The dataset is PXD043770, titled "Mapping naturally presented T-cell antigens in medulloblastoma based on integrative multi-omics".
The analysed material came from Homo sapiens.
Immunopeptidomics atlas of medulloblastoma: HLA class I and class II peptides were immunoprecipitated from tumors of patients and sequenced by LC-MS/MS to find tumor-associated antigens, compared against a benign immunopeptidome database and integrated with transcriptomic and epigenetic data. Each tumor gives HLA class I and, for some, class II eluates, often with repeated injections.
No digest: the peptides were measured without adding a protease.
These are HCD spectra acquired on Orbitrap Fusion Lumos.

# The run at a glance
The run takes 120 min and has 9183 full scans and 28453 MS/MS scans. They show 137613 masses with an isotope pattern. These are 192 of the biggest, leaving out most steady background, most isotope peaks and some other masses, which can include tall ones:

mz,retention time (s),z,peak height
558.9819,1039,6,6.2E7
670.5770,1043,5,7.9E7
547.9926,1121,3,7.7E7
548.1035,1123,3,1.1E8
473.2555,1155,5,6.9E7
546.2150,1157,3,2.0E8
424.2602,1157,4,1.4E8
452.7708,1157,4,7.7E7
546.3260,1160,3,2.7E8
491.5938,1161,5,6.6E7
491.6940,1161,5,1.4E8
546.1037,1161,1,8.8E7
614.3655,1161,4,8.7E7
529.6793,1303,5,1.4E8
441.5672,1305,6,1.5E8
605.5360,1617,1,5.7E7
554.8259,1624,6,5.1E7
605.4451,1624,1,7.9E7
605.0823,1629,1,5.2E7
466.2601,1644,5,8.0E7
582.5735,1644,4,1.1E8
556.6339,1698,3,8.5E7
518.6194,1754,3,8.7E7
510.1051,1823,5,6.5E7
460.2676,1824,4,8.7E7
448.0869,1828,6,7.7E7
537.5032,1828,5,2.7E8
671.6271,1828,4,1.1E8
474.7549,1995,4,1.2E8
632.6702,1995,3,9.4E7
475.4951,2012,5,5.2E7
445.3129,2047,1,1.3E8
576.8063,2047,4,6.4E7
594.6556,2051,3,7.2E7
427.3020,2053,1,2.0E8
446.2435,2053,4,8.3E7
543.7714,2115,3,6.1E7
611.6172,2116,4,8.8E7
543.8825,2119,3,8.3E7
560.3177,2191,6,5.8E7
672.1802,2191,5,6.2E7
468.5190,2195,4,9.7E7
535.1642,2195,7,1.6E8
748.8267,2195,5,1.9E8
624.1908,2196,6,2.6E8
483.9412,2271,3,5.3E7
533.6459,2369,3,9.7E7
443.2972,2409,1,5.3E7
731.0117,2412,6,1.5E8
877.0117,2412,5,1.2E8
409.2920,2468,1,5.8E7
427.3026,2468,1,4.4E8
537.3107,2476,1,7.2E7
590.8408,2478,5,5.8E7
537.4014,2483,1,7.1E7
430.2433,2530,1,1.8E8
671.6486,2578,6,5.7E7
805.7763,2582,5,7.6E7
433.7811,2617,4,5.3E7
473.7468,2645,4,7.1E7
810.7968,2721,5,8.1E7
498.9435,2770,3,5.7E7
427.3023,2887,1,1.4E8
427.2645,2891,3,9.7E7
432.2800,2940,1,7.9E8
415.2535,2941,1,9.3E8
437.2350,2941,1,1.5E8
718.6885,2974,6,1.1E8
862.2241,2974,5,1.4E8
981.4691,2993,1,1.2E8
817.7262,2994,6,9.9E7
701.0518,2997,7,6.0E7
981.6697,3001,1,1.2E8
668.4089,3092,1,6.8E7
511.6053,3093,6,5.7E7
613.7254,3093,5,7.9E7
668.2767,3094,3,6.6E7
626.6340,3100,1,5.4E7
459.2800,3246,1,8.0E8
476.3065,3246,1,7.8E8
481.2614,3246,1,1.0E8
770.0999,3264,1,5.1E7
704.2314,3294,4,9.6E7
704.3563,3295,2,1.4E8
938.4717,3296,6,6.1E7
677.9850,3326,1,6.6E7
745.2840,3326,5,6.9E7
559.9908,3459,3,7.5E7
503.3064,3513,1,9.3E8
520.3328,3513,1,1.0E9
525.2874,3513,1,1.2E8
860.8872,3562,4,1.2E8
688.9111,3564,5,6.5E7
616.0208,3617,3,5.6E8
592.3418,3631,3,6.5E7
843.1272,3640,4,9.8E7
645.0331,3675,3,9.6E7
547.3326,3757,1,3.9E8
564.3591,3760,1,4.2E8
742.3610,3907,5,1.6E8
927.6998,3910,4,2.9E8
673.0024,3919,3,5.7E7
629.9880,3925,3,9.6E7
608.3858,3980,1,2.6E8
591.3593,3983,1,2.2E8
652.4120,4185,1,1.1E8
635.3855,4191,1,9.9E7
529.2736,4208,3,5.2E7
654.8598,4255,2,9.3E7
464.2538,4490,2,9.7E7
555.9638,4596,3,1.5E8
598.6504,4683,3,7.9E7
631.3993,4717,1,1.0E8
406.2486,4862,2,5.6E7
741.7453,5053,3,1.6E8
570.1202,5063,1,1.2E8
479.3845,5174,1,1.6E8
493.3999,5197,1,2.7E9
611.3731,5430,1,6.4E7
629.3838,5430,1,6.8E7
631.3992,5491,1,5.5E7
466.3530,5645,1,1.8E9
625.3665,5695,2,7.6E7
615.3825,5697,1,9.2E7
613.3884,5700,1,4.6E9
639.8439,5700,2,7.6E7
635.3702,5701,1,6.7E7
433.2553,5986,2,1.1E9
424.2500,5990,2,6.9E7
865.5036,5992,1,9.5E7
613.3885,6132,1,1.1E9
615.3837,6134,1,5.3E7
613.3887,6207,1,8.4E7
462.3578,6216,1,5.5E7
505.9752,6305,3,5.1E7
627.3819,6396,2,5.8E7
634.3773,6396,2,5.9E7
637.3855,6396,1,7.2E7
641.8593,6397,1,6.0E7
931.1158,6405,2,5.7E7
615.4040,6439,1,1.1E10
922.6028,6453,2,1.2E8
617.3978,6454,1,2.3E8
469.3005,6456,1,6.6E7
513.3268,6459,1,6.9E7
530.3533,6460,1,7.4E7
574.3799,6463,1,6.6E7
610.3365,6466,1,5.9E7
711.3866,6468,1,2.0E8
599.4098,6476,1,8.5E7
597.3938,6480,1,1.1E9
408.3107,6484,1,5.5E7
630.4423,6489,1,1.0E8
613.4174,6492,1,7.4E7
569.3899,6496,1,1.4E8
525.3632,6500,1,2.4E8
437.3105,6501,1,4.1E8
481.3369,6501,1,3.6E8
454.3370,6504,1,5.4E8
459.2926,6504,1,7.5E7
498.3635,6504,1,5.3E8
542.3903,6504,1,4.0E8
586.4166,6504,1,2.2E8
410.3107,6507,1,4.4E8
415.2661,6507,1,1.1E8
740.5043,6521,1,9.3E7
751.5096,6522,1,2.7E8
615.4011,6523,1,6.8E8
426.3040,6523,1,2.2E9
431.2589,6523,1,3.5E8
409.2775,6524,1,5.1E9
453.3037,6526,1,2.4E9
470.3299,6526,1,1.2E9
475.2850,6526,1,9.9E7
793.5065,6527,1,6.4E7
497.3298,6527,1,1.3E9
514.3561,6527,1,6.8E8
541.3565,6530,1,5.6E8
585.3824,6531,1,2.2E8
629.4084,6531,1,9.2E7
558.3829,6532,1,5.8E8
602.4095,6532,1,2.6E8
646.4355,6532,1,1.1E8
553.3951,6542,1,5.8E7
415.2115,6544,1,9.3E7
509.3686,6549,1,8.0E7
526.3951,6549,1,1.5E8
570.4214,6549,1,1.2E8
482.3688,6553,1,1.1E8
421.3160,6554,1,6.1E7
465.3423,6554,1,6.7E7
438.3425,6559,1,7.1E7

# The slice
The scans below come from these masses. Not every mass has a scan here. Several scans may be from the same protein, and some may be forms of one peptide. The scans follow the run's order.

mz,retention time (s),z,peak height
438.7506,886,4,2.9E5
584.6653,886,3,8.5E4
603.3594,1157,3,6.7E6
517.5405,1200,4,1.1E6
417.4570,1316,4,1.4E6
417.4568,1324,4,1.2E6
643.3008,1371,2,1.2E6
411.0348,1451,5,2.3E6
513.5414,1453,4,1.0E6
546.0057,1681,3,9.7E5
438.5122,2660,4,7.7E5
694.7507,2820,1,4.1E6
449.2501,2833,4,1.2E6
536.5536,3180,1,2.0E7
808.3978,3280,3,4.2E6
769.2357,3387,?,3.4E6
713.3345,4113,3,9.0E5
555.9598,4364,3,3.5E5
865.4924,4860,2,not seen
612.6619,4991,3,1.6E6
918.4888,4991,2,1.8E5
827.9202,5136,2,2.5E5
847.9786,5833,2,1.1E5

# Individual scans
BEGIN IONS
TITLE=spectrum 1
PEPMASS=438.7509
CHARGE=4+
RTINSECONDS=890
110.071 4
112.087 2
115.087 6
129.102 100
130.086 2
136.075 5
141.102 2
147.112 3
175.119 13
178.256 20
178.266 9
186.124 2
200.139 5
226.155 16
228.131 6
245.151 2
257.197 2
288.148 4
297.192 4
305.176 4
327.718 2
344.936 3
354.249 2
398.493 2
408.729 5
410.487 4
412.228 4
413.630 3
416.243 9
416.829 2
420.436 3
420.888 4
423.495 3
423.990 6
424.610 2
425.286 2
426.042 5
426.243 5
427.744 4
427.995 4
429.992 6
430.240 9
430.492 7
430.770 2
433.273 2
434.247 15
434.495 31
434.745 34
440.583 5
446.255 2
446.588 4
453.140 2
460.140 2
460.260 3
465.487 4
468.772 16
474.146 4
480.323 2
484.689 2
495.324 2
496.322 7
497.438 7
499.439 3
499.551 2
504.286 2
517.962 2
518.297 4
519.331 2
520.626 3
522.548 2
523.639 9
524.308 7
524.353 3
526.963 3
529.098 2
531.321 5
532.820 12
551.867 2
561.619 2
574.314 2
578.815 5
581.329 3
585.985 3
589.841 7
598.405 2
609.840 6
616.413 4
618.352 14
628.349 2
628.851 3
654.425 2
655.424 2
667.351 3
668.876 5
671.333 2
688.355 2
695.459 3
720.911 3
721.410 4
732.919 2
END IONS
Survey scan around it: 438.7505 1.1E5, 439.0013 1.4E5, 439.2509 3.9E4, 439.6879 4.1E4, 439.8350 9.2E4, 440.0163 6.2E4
What each peak is:
y1 +R 175.12
y4 +NSK 504.29
y5 +Y 667.35
y6^2 +R 412.23
y7^2 +I 468.77
y8^2 +K 532.82
y9^2 +N 589.84
y10^2 +G 618.35
y11^2 +T 668.88
y11^3 446.26
y12^2 +K 732.92
b2 +RM 288.15
b3 +K 416.24
b5 +TG 574.31
b6 +N 688.36
b7^2 +K 408.73
y7-NH3^2 460.26
y8-NH3^2 524.31
y9-NH3^2 581.33
y10-NH3^2 609.84
b6-NH3 671.33
prec-H2O^4 434.25
prec-NH3^4 434.50
immonium R-NH3 112.09
immonium Y 136.08
prec-NH3^4 M+1 434.75
Proposed peptide: RMKTGNKIRYNSKR
ID confidence: 99%
Protein: Large ribosomal subunit protein eL39 (RPL39, P62891) (or a close relative)

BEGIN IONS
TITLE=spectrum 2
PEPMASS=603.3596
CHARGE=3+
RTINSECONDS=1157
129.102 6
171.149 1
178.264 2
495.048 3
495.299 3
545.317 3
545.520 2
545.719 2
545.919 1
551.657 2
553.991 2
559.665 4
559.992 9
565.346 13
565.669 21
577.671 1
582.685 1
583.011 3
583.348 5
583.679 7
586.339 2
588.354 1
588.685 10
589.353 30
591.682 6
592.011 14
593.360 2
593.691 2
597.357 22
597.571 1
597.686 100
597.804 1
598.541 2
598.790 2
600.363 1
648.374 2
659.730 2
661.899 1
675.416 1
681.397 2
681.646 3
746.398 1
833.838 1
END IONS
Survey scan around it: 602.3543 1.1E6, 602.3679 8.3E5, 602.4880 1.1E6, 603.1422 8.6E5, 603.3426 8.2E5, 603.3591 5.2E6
What each peak is:
y10^2 661.90
y13^3 +SKR 565.35
prec-H2O^3 597.36
prec-NH3^3 597.69
Proposed peptide: NSKRRHWRRTKLGL
ID confidence: 60%
Protein: Large ribosomal subunit protein eL39 (RPL39, P62891) (or a close relative), if the peptide is right

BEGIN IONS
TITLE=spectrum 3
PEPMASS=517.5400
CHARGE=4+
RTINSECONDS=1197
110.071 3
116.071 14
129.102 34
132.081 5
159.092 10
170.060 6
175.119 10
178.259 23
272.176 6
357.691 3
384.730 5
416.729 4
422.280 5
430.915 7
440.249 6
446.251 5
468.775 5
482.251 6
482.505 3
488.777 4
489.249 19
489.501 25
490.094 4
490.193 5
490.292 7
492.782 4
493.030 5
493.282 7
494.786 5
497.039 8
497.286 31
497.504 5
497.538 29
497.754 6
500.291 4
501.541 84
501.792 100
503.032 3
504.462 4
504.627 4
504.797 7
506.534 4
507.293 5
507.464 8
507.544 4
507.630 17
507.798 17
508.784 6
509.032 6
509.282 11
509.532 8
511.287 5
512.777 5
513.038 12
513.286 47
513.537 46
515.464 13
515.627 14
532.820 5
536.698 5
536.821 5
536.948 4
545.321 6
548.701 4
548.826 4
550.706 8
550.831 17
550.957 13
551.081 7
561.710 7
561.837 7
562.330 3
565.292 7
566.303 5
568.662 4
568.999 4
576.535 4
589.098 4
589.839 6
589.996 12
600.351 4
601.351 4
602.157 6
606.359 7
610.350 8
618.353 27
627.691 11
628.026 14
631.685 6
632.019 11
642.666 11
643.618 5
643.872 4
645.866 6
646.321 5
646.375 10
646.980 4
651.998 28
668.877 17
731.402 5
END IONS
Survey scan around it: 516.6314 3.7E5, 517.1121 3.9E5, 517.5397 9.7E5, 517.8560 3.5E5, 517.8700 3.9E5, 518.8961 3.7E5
Against scan 1, the neutral mass is about 315.16 Da heavier. Shared peaks include that scan's y1, y7^2, y8^2, y9^2, y10^2, y11^2 and y11^3. Moved by the same mass, divided by the ion's charge: scan 1's b3 to 731.40 (b5 here), b7^2 to 566.30 (b9^2 here).
What each peak is:
y1 +R 175.12
y7^2 468.78
y8^2 +K 532.82
y9^2 +N 589.84
y10^2 +G 618.35
y11^2 +T 668.88
y11^3 446.25
y14^3 +RM[+15.9949]K 590.00
y15^3 +I 627.69
b5 731.40
b6^2 +T 416.73
b9^2 +GNK 566.30
b15^3 631.69
b5-NH3^2 357.69
a2 272.18
prec-CH4SO^4 501.54
prec-H2O^4 513.04
prec-NH3^4 513.29
immonium W 159.09
prec-CH4SO^4 M+1 501.79
prec-NH3^4 M+1 513.54
y15^3 M+1 628.03
b15^3 M+1 632.02
Proposed peptide: WIRM[+15.9949]KTGNKIRYNSKR
ID confidence: 99%
Protein: Large ribosomal subunit protein eL39 (RPL39, P62891) (or a close relative)

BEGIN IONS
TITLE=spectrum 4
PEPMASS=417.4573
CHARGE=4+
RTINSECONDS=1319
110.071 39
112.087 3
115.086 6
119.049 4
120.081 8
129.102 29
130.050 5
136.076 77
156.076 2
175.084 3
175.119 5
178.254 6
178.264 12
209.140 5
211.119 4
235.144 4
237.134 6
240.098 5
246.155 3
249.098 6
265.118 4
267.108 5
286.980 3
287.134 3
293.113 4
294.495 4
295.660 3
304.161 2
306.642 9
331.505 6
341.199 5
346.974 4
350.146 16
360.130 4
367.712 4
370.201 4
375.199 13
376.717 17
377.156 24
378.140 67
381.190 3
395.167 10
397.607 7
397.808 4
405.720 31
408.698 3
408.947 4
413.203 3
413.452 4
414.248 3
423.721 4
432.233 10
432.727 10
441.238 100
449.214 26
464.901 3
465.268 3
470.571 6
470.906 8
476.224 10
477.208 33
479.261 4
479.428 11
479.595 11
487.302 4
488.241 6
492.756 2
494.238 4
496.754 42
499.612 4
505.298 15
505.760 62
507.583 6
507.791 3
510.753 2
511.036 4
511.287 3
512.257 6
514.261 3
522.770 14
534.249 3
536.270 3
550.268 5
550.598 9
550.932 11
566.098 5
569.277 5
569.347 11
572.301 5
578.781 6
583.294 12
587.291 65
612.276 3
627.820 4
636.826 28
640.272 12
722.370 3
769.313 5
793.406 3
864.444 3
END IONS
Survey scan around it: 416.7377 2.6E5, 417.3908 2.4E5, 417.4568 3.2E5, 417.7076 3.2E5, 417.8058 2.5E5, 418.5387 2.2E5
What each peak is:
y2 +RE 304.16
y3 +A 375.20
y4 +H 512.26
y5 +A 583.29
y6^2 +R 370.20
y7^2 +A 405.72
y8^2 +A 441.24
y8^3 294.50
y9^2 +E 505.76
y10^2 +Y 587.29
y11^2 +V 636.83
y12^3 +H 470.57
b3 +QEH 395.17
b4 +V 494.24
y1-H2O 130.05
y2-NH3 287.13
y6-NH3 722.37
y7-NH3 793.41
y8-NH3 864.44
y8-H2O^2 432.23
y8-NH3^2 432.73
y9-H2O^2 496.75
y10-NH3^2 578.78
y11-H2O^2 627.82
b2-H2O 240.10
b3-H2O 377.16
b3-NH3 378.14
b4-H2O 476.22
b4-NH3 477.21
b5-NH3 640.27
b6-NH3 769.31
b9-NH3^2 534.25
b10-H2O^2 569.28
prec-NH3^4 413.20
int. HV-CO 209.14
int. HV 237.13
int. EH-H2O 249.10
int. YE-CO 265.12
int. EH 267.11
int. YE 293.11
immonium H 110.07
immonium R-NH3 112.09
immonium Y 136.08
prec-NH3^4 M+1 413.45
y12^3 M+1 470.91
Proposed peptide: QEHVYEAARAHARE
ID confidence: 99%
Protein: V-set and immunoglobulin domain-containing protein 4 (VSIG4, Q9Y279)

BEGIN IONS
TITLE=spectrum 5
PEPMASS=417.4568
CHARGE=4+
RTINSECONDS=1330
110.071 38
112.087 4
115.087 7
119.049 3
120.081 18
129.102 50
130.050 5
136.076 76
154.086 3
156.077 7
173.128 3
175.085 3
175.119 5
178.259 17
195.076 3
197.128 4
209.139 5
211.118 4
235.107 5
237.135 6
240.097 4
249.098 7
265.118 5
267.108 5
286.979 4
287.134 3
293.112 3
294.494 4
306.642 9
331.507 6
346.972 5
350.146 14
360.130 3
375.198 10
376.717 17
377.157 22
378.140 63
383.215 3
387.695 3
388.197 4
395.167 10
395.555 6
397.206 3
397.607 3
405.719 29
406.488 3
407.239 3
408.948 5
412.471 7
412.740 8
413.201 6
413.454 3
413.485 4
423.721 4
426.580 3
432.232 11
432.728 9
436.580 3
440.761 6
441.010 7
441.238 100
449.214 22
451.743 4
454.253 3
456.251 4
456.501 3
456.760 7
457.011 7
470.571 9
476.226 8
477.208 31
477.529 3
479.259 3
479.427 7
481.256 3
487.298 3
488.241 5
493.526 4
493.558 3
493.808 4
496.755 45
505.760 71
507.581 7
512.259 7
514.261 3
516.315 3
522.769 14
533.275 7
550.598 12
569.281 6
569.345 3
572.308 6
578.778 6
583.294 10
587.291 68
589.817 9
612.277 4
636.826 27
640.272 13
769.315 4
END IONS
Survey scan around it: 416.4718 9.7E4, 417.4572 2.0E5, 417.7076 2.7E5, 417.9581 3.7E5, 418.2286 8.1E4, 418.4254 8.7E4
The same precursor as scan 4 and at about the same time. Shared peaks include scan 4's y5, y7^2, y8^2, y8^3, y9^2, y10^2, y11^2 and y12^3.
What each peak is:
y3 +ARE 375.20
y4 +H 512.26
y5 +A 583.29
y7^2 +AR 405.72
y8^2 +A 441.24
y8^3 294.49
y9^2 +E 505.76
y10^2 +Y 587.29
y11^2 +V 636.83
y12^3 +H 470.57
b3 +QEH 395.17
y1-H2O 130.05
y2-NH3 287.13
y7-NH3^2 397.21
y8-H2O^2 432.23
y8-NH3^2 432.73
y9-H2O^2 496.76
y10-NH3^2 578.78
b2-H2O 240.10
b3-H2O 377.16
b3-NH3 378.14
b4-H2O 476.23
b4-NH3 477.21
b5-NH3 640.27
b6-NH3 769.32
b10-H2O^2 569.28
prec-NH3^4 413.20
int. HV-CO 209.14
int. HV 237.14
int. EH-H2O 249.10
int. YE-CO 265.12
int. EH 267.11
int. YE 293.11
immonium H 110.07
immonium R-NH3 112.09
immonium Y 136.08
prec-NH3^4 M+1 413.45
Proposed peptide: QEHVYEAARAHARE
ID confidence: 99%
Protein: V-set and immunoglobulin domain-containing protein 4 (VSIG4, Q9Y279)

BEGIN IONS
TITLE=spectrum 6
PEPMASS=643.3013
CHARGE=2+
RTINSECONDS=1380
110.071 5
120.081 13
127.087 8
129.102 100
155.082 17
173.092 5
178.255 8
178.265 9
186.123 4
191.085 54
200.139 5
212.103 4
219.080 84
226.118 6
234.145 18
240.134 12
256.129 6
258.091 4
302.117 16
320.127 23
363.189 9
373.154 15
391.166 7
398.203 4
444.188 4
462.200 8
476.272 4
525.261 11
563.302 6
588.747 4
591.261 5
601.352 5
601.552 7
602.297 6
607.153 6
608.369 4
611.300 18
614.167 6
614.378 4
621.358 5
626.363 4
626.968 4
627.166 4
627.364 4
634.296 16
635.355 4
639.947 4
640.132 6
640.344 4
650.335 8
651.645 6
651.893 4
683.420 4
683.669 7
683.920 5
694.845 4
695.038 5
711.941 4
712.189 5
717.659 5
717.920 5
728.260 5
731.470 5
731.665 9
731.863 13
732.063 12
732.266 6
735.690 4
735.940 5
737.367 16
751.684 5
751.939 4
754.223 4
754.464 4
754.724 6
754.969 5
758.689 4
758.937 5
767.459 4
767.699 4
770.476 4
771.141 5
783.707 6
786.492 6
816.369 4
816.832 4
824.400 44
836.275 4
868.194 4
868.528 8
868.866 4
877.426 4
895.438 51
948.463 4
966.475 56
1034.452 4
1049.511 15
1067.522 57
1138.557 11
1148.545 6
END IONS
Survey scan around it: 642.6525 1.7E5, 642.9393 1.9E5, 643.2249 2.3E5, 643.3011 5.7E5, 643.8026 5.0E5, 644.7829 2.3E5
What each peak is:
y2 +KS 234.15
y3 +E 363.19
y4 +L 476.27
y5 +S 563.30
y6 +S 650.34
y7 +S 737.37
y8 +S 824.40
y9 +A 895.44
y10 +A 966.48
y11 +T 1067.52
y12 +A 1138.56
b2 +M[+15.9949]A 219.08
b3 +T 320.13
b4 +A 391.17
b5 +A 462.20
y9-H2O 877.43
y10-H2O 948.46
y11-H2O 1049.51
y11-H2O^2 525.26
b2-CH4SO 155.08
b3-CH4SO 256.13
b3-H2O 302.12
b4-H2O 373.15
b5-CH4SO 398.20
b5-H2O 444.19
b11-H2O 1034.45
a2 191.09
prec-CH4SO^2 611.30
prec-H2O^2 634.30
int. AT 173.09
Proposed peptide: M[+15.9949]ATAASSSSLEKS
ID confidence: 99%
Protein: Actin, cytoplasmic 2 (ACTG1, P63261) (or a close relative)

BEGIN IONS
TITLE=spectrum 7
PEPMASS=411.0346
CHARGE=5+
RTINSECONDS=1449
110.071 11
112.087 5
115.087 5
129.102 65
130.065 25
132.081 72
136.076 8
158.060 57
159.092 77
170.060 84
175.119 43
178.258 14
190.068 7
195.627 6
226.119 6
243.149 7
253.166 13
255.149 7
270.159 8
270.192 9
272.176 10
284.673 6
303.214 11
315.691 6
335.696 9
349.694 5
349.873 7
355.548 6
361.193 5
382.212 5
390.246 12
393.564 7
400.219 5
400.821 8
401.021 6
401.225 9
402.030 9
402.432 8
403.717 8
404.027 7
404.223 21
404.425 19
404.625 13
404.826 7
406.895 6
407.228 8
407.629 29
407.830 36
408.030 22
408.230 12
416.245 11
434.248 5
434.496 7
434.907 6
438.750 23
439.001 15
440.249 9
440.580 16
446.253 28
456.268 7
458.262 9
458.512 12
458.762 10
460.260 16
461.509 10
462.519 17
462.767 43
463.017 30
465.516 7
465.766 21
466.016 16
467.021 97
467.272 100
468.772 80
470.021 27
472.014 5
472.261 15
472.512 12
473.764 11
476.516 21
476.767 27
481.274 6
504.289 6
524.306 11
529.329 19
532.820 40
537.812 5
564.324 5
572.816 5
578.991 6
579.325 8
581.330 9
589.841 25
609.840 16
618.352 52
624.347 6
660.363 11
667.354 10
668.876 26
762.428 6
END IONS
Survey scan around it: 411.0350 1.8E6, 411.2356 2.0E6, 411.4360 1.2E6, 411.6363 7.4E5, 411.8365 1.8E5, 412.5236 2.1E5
Compared with scan 3, the neutral mass is about 15.99 Da lighter. The peaks in common include scan 3's y1, y7^2, y8^2, y9^2, y10^2, y11^2 and y11^3.
What each peak is:
y1 +R 175.12
y2 +K 303.21
y3 +S 390.25
y3^2 195.63
y4 +N 504.29
y5 +Y 667.35
y7^2 +IR 468.77
y8^2 +K 532.82
y8^3 355.55
y9^2 +N 589.84
y9^3 393.56
y10^2 +G 618.35
y11^2 +T 668.88
y11^3 446.25
b3 +WIR 456.27
y6-NH3^2 403.72
y7-NH3^2 460.26
y8-NH3^2 524.31
y9-NH3^2 581.33
y10-NH3^2 609.84
y11-NH3^2 660.36
b5-NH3^2 349.69
b6-NH3^2 400.22
a2 272.18
prec-NH3^5 407.63
int. MKT 361.19
int. RMK 416.25
int. IRMK 529.33
immonium R-NH3 112.09
immonium Y 136.08
immonium W 159.09
prec-NH3^5 M+1 407.83
prec-NH3^5 M+2 408.03
prec-NH3^5 M+3 408.23
Proposed peptide: WIRMKTGNKIRYNSKR
ID confidence: 99%
Protein: Large ribosomal subunit protein eL39 (RPL39, P62891) (or a close relative)

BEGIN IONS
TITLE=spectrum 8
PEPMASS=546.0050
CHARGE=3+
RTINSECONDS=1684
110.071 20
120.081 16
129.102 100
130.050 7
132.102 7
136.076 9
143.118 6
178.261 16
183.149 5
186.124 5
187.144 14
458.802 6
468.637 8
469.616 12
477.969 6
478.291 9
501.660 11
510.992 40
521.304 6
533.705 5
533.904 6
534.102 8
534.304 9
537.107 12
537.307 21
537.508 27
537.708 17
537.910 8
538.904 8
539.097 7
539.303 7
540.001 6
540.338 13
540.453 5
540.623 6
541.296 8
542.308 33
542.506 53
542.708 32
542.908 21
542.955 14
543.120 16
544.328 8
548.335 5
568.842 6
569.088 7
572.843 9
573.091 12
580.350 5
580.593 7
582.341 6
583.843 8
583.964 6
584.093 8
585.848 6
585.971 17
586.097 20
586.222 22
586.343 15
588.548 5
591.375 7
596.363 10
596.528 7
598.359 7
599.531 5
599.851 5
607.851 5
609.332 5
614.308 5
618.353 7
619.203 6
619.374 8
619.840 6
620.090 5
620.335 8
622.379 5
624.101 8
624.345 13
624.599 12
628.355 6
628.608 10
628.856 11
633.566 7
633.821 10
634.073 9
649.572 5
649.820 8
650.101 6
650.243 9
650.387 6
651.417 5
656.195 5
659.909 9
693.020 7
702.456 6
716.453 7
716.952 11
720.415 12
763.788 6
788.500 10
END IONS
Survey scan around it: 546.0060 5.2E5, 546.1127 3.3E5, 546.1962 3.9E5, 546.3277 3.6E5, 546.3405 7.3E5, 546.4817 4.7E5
What each peak is:
y7 788.50
y8^2 +K 458.80
b4 478.29
b5 +I 591.38
b6 +E 720.42
b11^2 659.91
b12^2 +I 716.45
prec-H2O^3 540.00
immonium H 110.07
b12^2 M+1 716.95
Proposed peptide: ARHLIEKSVRKIVS
ID confidence: 90%
Protein: Legumain (LGMN, Q99538)

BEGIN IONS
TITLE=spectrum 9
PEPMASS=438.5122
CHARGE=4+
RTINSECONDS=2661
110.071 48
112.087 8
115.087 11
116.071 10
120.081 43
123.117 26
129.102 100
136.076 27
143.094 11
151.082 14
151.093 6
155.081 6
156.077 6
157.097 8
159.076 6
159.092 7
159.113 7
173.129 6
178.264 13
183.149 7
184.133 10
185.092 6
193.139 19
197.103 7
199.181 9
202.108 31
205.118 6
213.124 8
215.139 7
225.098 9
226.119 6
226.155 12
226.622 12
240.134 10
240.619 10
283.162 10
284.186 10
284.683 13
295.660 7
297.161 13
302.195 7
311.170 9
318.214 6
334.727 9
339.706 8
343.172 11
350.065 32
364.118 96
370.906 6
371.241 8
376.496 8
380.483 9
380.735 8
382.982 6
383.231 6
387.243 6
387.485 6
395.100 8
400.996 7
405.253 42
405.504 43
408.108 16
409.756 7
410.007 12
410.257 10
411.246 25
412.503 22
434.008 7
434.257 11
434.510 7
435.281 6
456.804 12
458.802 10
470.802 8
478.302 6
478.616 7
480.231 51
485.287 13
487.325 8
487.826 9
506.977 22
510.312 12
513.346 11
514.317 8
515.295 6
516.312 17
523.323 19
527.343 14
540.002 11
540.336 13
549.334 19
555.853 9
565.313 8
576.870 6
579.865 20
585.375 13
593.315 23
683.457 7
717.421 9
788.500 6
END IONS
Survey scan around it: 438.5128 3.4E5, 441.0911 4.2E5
Relative to scan 8, the neutral mass is about 115.03 Da heavier. The peaks in common include that scan's y7 and y8^2. Shifted by that mass, divided by the ion's charge: that scan's b4 to 593.32 (b5 here), b11^2 to 717.42 (b12^2 here).
What each peak is:
y2 +VS 205.12
y7 788.50
y8^2 +K 458.80
y9^2 +E 523.32
y10^2 +I 579.87
y14^4 409.76
b3 +DAR 343.17
b4 +H 480.23
b4^2 240.62
b5 +L 593.32
b5^2 297.16
b12^2 717.42
b12^3 478.62
b13^3 +I 516.31
b14^3 +V 549.33
y4-NH3^2 215.14
y5-NH3 585.38
y6-H2O 683.46
y9-H2O^2 514.32
a2 159.08
prec-H2O^4 434.01
prec-NH3^4 434.26
immonium H 110.07
immonium R-NH3 112.09
y14^4 M+1 410.01
y14^4 M+2 410.26
prec-NH3^4 M+1 434.51
Proposed peptide: DARHLIEKSVRKIVS
ID confidence: 99%
Protein: Legumain (LGMN, Q99538)

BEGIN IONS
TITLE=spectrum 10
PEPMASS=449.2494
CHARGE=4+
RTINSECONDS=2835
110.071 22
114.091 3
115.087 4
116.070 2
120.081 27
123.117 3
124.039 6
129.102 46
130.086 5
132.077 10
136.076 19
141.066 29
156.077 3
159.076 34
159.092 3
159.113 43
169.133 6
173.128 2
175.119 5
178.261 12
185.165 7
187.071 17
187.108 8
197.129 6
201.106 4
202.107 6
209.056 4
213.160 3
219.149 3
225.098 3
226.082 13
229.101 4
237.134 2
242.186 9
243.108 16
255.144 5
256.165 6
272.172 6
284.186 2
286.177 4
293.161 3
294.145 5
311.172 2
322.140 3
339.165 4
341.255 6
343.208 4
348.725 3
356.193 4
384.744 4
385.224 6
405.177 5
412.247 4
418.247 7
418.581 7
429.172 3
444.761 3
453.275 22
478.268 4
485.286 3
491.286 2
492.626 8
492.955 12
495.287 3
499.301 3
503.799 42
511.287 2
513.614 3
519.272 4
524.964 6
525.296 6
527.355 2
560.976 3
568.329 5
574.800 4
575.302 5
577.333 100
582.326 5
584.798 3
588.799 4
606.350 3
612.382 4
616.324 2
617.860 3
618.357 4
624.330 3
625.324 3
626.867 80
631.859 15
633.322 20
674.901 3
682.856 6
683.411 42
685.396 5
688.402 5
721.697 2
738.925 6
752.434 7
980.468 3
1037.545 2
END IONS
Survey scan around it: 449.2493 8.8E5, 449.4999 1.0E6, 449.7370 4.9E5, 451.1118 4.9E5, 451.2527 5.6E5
What each peak is:
y1 +R 175.12
y2 +P 272.17
y4 +NI 499.30
y5 +I 612.38
y6^2 +R 384.74
y7^2 +H 453.28
y8^2 +T 503.80
y9^2 +F 577.33
y9^3 385.22
y10^2 +V 626.87
y10^3 418.25
y11^2 +I 683.41
b2 +GE 187.07
b4 +NQ 429.17
y2-NH3 255.14
y7-NH3^2 444.76
y8-NH3^2 495.29
y9-H2O^2 568.33
y10-H2O^2 617.86
y10-NH3^2 618.36
y11-NH3^2 674.90
y12-NH3^2 738.93
a2 159.08
int. IV-CO 185.17
int. IV 213.16
int. NQ 243.11
int. NQI 356.19
immonium H 110.07
immonium F 120.08
y10^3 M+1 418.58
Proposed peptide: GENQIVFTHRINIPR
ID confidence: 99%
Protein: Tenascin (TNC, P24821)

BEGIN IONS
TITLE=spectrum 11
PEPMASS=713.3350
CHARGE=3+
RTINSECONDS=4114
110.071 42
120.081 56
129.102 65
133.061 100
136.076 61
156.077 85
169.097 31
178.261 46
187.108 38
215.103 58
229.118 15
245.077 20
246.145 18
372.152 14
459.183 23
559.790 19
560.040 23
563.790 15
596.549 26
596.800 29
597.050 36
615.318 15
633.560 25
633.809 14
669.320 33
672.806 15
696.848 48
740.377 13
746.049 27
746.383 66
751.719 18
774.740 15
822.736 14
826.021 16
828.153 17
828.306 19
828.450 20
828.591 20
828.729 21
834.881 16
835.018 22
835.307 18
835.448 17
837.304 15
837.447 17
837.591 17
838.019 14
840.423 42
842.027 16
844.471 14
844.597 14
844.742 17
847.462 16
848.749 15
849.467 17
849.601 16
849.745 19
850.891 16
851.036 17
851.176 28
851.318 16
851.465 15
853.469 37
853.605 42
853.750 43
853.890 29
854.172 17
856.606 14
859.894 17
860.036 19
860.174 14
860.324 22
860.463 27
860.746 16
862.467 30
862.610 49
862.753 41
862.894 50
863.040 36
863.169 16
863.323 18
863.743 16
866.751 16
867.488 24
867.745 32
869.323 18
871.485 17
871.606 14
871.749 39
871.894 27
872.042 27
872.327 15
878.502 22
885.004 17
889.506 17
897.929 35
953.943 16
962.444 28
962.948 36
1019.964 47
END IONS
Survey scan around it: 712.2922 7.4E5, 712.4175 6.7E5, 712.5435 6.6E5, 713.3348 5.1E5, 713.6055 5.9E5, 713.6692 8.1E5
What each peak is:
y1 +H 156.08
y3 +SE 372.15
y4 +S 459.18
y6 +PL 669.32
y11^2 615.32
y12^2 +Y 696.85
y13^2 +V 746.38
y16^2 +DGM 897.93
y17^2 +E 962.44
y18^2 +D 1019.96
b2 +VD 215.10
y17-NH3^2 953.94
a2 187.11
immonium H 110.07
immonium F 120.08
immonium Y 136.08
y17^2 M+1 962.95
Proposed peptide: VDEDGMVYAVRSFPLSSEH
ID confidence: 99%
Protein: Cadherin-2 (CDH2, P19022)

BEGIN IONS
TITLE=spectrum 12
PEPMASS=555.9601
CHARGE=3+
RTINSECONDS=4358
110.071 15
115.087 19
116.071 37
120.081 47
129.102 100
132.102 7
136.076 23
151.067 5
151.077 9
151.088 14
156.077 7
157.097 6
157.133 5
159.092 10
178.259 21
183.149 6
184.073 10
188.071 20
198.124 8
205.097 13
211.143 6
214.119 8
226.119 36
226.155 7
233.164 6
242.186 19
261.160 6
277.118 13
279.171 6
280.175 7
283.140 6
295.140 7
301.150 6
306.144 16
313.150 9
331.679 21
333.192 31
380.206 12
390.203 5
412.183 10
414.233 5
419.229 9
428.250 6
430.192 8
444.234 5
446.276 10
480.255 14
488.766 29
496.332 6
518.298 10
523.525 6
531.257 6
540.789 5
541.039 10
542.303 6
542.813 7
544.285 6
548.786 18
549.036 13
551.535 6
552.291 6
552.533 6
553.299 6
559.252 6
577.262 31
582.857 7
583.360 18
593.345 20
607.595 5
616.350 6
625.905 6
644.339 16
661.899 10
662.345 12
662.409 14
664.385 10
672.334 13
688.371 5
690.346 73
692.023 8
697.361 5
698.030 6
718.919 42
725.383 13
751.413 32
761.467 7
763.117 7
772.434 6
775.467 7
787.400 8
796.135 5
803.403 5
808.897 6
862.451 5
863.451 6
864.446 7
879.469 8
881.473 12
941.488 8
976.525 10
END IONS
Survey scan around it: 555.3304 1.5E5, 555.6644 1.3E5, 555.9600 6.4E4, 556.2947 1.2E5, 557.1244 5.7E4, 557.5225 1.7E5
What each peak is:
y1 +W 205.10
y2 +K 333.19
y3 +L 446.28
y4 +F 593.35
y5 +A 664.39
y6 +S 751.41
y7 +Q 879.47
y8 +P 976.53
y8^2 488.77
b3 +GDK 301.15
b3^2 151.08
b4 +E 430.19
b5 +F 577.26
b6 +L 690.35
b7 +P 787.40
y7-NH3 862.45
y8-NH3^2 480.26
b3-H2O 283.14
b4-H2O 412.18
b5-H2O 559.25
b6-H2O 672.33
int. PQS-H2O 295.14
int. SAF 306.14
int. PQS 313.15
int. EFL 390.20
int. SAFL 419.23
int. KEFL 518.30
int. PQSAF 531.26
int. PQSAFL 644.34
immonium F 120.08
immonium W 159.09
Proposed peptide: GDKEFLPQSAFLKW
ID confidence: 99%
Protein: Lysosomal acid lipase/cholesteryl ester hydrolase (LIPA, P38571)

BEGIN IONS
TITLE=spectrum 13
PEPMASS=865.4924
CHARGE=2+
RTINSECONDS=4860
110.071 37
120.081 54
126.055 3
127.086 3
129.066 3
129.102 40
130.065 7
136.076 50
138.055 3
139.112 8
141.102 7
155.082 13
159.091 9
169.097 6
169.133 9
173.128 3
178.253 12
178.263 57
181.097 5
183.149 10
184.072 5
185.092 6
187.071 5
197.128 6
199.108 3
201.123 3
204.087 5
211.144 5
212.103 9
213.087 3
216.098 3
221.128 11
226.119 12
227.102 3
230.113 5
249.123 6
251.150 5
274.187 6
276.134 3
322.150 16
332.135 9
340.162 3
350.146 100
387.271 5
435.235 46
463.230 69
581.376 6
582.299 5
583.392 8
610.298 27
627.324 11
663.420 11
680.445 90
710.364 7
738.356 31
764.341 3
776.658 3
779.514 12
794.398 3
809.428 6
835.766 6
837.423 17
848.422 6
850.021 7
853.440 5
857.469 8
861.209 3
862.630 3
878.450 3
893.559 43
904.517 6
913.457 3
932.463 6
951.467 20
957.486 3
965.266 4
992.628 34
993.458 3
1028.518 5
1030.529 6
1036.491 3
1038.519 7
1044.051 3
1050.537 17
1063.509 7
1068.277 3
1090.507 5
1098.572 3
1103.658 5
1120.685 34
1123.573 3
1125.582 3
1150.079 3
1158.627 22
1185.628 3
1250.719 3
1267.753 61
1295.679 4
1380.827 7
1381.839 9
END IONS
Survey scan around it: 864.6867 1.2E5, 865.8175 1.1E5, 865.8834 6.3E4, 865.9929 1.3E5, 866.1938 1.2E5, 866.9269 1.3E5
What each peak is:
y2 +RV 274.19
y3 +I 387.27
y5 +PV 583.39
y6 +P 680.45
y7 +V 779.51
y8 +N 893.56
y9 +V 992.63
y10 +Q 1120.69
y11 +F 1267.75
y12 +I 1380.83
b2 +[-17.0265]-QT 213.09
b3 +H 350.15
b4 +I 463.23
b5 +F 610.30
b6 +Q 738.36
b7 +V 837.42
b8 +N 951.47
b9 +V 1050.54
y6-NH3 663.42
y10-NH3 1103.66
y11-NH3 1250.72
b3-H2O 332.14
a2 185.09
a3 322.15
a4 435.24
a6 710.36
a7 809.43
int. VP-CO 169.13
int. VP 197.13
int. HI 251.15
int. FQ 276.13
immonium H 110.07
immonium F 120.08
y12 M+1 1381.84
Proposed peptide: [-17.0265]-QTHIFQVNVPPVIRV
ID confidence: 99%
Protein: Follistatin-related protein 5 (FSTL5, Q8N475)

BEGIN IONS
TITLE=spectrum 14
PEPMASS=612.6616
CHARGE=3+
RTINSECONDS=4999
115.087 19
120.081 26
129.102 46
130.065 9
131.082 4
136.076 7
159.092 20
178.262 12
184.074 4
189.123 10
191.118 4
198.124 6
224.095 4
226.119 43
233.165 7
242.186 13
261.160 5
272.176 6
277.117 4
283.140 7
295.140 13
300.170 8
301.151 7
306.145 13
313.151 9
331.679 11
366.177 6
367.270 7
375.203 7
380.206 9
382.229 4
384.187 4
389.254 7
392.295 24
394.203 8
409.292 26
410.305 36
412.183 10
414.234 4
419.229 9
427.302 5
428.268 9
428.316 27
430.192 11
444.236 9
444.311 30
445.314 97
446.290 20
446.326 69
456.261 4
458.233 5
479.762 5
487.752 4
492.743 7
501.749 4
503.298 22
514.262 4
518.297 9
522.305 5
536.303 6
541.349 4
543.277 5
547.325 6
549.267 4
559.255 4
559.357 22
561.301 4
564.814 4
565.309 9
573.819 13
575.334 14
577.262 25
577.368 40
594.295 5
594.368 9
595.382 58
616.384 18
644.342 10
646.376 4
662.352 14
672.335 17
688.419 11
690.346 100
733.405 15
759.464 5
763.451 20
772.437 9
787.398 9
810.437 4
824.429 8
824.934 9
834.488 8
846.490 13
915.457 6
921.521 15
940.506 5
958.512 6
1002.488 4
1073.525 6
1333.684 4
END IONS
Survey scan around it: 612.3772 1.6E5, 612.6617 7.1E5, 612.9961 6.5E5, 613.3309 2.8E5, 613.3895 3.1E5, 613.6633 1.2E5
Compared with scan 12, the neutral mass is about 170.10 Da heavier. Shared peaks include scan 12's b3, b4, b5, b6 and b7. Shifted by that mass: scan 12's y1 to 375.20 (y3 here), y2 to 503.30 (y4 here), y3 to 616.38 (y5 here), y4 to 763.45 (y6 here), y5 to 834.49 (y7 here).
What each peak is:
y2 +LG 189.12
y3 +W 375.20
y4 +K 503.30
y5 +L 616.38
y6 +F 763.45
y6^2 382.23
y7 +A 834.49
y8 +S 921.52
y10^2 +PQ 573.82
b3 +GDK 301.15
b4 +E 430.19
b5 +F 577.26
b6 +L 690.35
b7 +P 787.40
b7^2 394.20
b8 +Q 915.46
b8^2 458.23
b9 +S 1002.49
b9^2 501.75
b10 +A 1073.53
b12 +FL 1333.68
b14^2 +KW 824.43
y10-H2O^2 564.81
y10-NH3^2 565.31
b3-H2O 283.14
b4-H2O 412.18
b5-H2O 559.26
b6-H2O 672.34
b9-H2O^2 492.74
a5 549.27
a6 662.35
int. PQS-H2O 295.14
int. SAF 306.15
int. PQS 313.15
int. PQSA 384.19
int. FLK 389.25
int. SAFL 419.23
int. LKW 428.27
int. KEFL 518.30
int. LKWL 541.35
int. FLKW 575.33
int. PQSAFL 644.34
immonium F 120.08
immonium W 159.09
b14^2 M+1 824.93
Proposed peptide: GDKEFLPQSAFLKWLG
ID confidence: 99%
Protein: Lysosomal acid lipase/cholesteryl ester hydrolase (LIPA, P38571)

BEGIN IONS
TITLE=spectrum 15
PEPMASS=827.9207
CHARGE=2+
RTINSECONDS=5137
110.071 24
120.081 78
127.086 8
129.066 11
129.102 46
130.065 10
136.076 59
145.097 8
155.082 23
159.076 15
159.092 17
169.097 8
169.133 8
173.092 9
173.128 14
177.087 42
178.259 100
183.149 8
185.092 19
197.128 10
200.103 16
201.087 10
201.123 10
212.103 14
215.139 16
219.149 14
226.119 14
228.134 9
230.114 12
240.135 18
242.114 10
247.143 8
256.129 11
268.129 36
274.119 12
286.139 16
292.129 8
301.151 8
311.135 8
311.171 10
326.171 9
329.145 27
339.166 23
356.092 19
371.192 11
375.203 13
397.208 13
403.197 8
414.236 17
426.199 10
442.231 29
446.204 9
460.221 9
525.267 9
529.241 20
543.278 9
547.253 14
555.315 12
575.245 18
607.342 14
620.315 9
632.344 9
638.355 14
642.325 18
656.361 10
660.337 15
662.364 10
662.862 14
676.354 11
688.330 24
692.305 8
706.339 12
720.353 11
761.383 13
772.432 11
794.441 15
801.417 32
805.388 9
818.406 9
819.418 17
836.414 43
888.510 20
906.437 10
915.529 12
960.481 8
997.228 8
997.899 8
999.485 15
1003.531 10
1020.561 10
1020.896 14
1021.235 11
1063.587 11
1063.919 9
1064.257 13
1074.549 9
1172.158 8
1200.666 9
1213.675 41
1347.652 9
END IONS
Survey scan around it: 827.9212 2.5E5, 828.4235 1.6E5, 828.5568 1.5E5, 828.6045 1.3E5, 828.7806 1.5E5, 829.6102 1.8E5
What each peak is:
y2 +TG 177.09
y9 836.41
y10 +Y 999.49
b2 +AG 129.07
b3 +A 200.10
b4 +E 329.15
b5 +I 442.23
b6 +L 555.32
b7 +T 656.36
b8 +Y 819.42
b11 +PSA 1074.55
y2-H2O 159.08
y9-H2O 818.41
b4-H2O 311.14
b7-H2O 638.36
b8-H2O 801.42
b14-H2O 1347.65
a4 301.15
a5 414.24
int. PSA 256.13
int. FGS-H2O 274.12
int. FGS 292.13
int. GAEI 371.19
int. PSAF 403.20
int. PSAFG 460.22
int. PSAFGS 547.25
immonium F 120.08
immonium Y 136.08
Proposed peptide: AGAEILTYPSAFGSITG
ID confidence: 99%
Protein: Deaminated glutathione amidase (NIT1, Q86X76)

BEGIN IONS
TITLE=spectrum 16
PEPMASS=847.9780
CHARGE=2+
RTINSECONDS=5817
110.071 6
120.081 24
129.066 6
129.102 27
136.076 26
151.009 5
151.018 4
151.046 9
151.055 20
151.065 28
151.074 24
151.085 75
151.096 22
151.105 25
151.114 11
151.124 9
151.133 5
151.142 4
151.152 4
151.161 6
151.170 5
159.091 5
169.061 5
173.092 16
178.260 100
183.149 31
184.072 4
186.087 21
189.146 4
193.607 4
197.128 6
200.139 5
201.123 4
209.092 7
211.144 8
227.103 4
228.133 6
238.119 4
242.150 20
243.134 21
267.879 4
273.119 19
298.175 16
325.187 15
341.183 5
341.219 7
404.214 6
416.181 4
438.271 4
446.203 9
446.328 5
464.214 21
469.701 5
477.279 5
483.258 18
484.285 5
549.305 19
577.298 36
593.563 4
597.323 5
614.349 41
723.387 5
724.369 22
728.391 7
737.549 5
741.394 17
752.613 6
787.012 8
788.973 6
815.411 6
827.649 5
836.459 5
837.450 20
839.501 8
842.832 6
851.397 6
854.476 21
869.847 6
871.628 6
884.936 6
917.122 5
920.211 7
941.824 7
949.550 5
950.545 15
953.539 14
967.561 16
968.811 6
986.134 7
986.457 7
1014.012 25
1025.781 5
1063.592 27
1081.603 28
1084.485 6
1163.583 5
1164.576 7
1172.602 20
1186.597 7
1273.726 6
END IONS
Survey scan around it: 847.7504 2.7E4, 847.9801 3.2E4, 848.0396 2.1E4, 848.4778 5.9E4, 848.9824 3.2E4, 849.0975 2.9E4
What each peak is:
y4 404.21
y6 +PI 614.35
y7 +N 728.39
b7 741.39
b8 +I 854.48
b9 +I 967.56
b10 +N 1081.60
y2-H2O 242.15
y2-NH3 243.13
y6-NH3 597.32
b2-NH3 209.09
b5-NH3 464.21
b6-NH3 577.30
b7-H2O 723.39
b7-NH3 724.37
b8-H2O 836.46
b8-NH3 837.45
b9-H2O 949.55
b10-H2O 1063.59
b12-H2O 1273.73
int. SGQ 273.12
int. PIS 298.18
int. INP 325.19
int. IIN 341.22
int. IINP 438.27
int. PISGQ 483.26
immonium F 120.08
Proposed peptide: QPPTGIFIINPISGQL
ID confidence: 90%
Protein: Cadherin-2 (CDH2, P19022)

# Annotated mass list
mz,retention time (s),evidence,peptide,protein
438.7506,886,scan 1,RMKTGNKIRYNSKR,RPL39 (or a close relative)
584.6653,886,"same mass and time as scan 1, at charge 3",RMKTGNKIRYNSKR,RPL39 (or a close relative)
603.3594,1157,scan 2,NSKRRHWRRTKLGL (uncertain),"RPL39 (or a close relative), if the peptide is right"
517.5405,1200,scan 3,WIRM[+15.9949]KTGNKIRYNSKR,RPL39 (or a close relative)
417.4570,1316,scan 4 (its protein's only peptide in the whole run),QEHVYEAARAHARE,VSIG4 (rests on one peptide)
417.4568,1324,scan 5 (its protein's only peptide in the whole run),QEHVYEAARAHARE,VSIG4 (rests on one peptide)
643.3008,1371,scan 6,M[+15.9949]ATAASSSSLEKS,ACTG1 (or a close relative)
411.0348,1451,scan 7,WIRMKTGNKIRYNSKR,RPL39 (or a close relative)
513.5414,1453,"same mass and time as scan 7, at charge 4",WIRMKTGNKIRYNSKR,RPL39 (or a close relative)
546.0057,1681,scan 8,ARHLIEKSVRKIVS,LGMN
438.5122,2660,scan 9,DARHLIEKSVRKIVS,LGMN
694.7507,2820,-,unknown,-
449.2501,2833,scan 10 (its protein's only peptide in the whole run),GENQIVFTHRINIPR,TNC (rests on one peptide)
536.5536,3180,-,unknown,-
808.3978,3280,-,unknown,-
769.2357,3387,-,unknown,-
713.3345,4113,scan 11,VDEDGMVYAVRSFPLSSEH,CDH2
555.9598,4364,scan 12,GDKEFLPQSAFLKW,LIPA
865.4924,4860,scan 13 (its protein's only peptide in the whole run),[-17.0265]-QTHIFQVNVPPVIRV,FSTL5 (rests on one peptide)
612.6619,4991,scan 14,GDKEFLPQSAFLKWLG,LIPA
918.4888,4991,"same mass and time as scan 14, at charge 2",GDKEFLPQSAFLKWLG,LIPA
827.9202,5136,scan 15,AGAEILTYPSAFGSITG,NIT1
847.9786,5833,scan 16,QPPTGIFIINPISGQL,CDH2

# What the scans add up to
- Scans 1, 3 and 7: 2 peptides of Large ribosomal subunit protein eL39 (RPL39, P62891). These scans cover residues 26-41 of its 51 residues. Each could also come from a close relative. Scan 2 may belong here too.
- Scans 8 and 9: 2 peptides of Legumain (LGMN, Q99538). These scans cover residues 340-354 of its 433 residues.
- Scans 11 and 16: 2 peptides of Cadherin-2 (CDH2, P19022). These scans cover residues 81-99 and 204-219 of its 906 residues.
- Scans 12 and 14: 2 peptides of Lysosomal acid lipase/cholesteryl ester hydrolase (LIPA, P38571). These scans cover residues 229-244 of its 399 residues.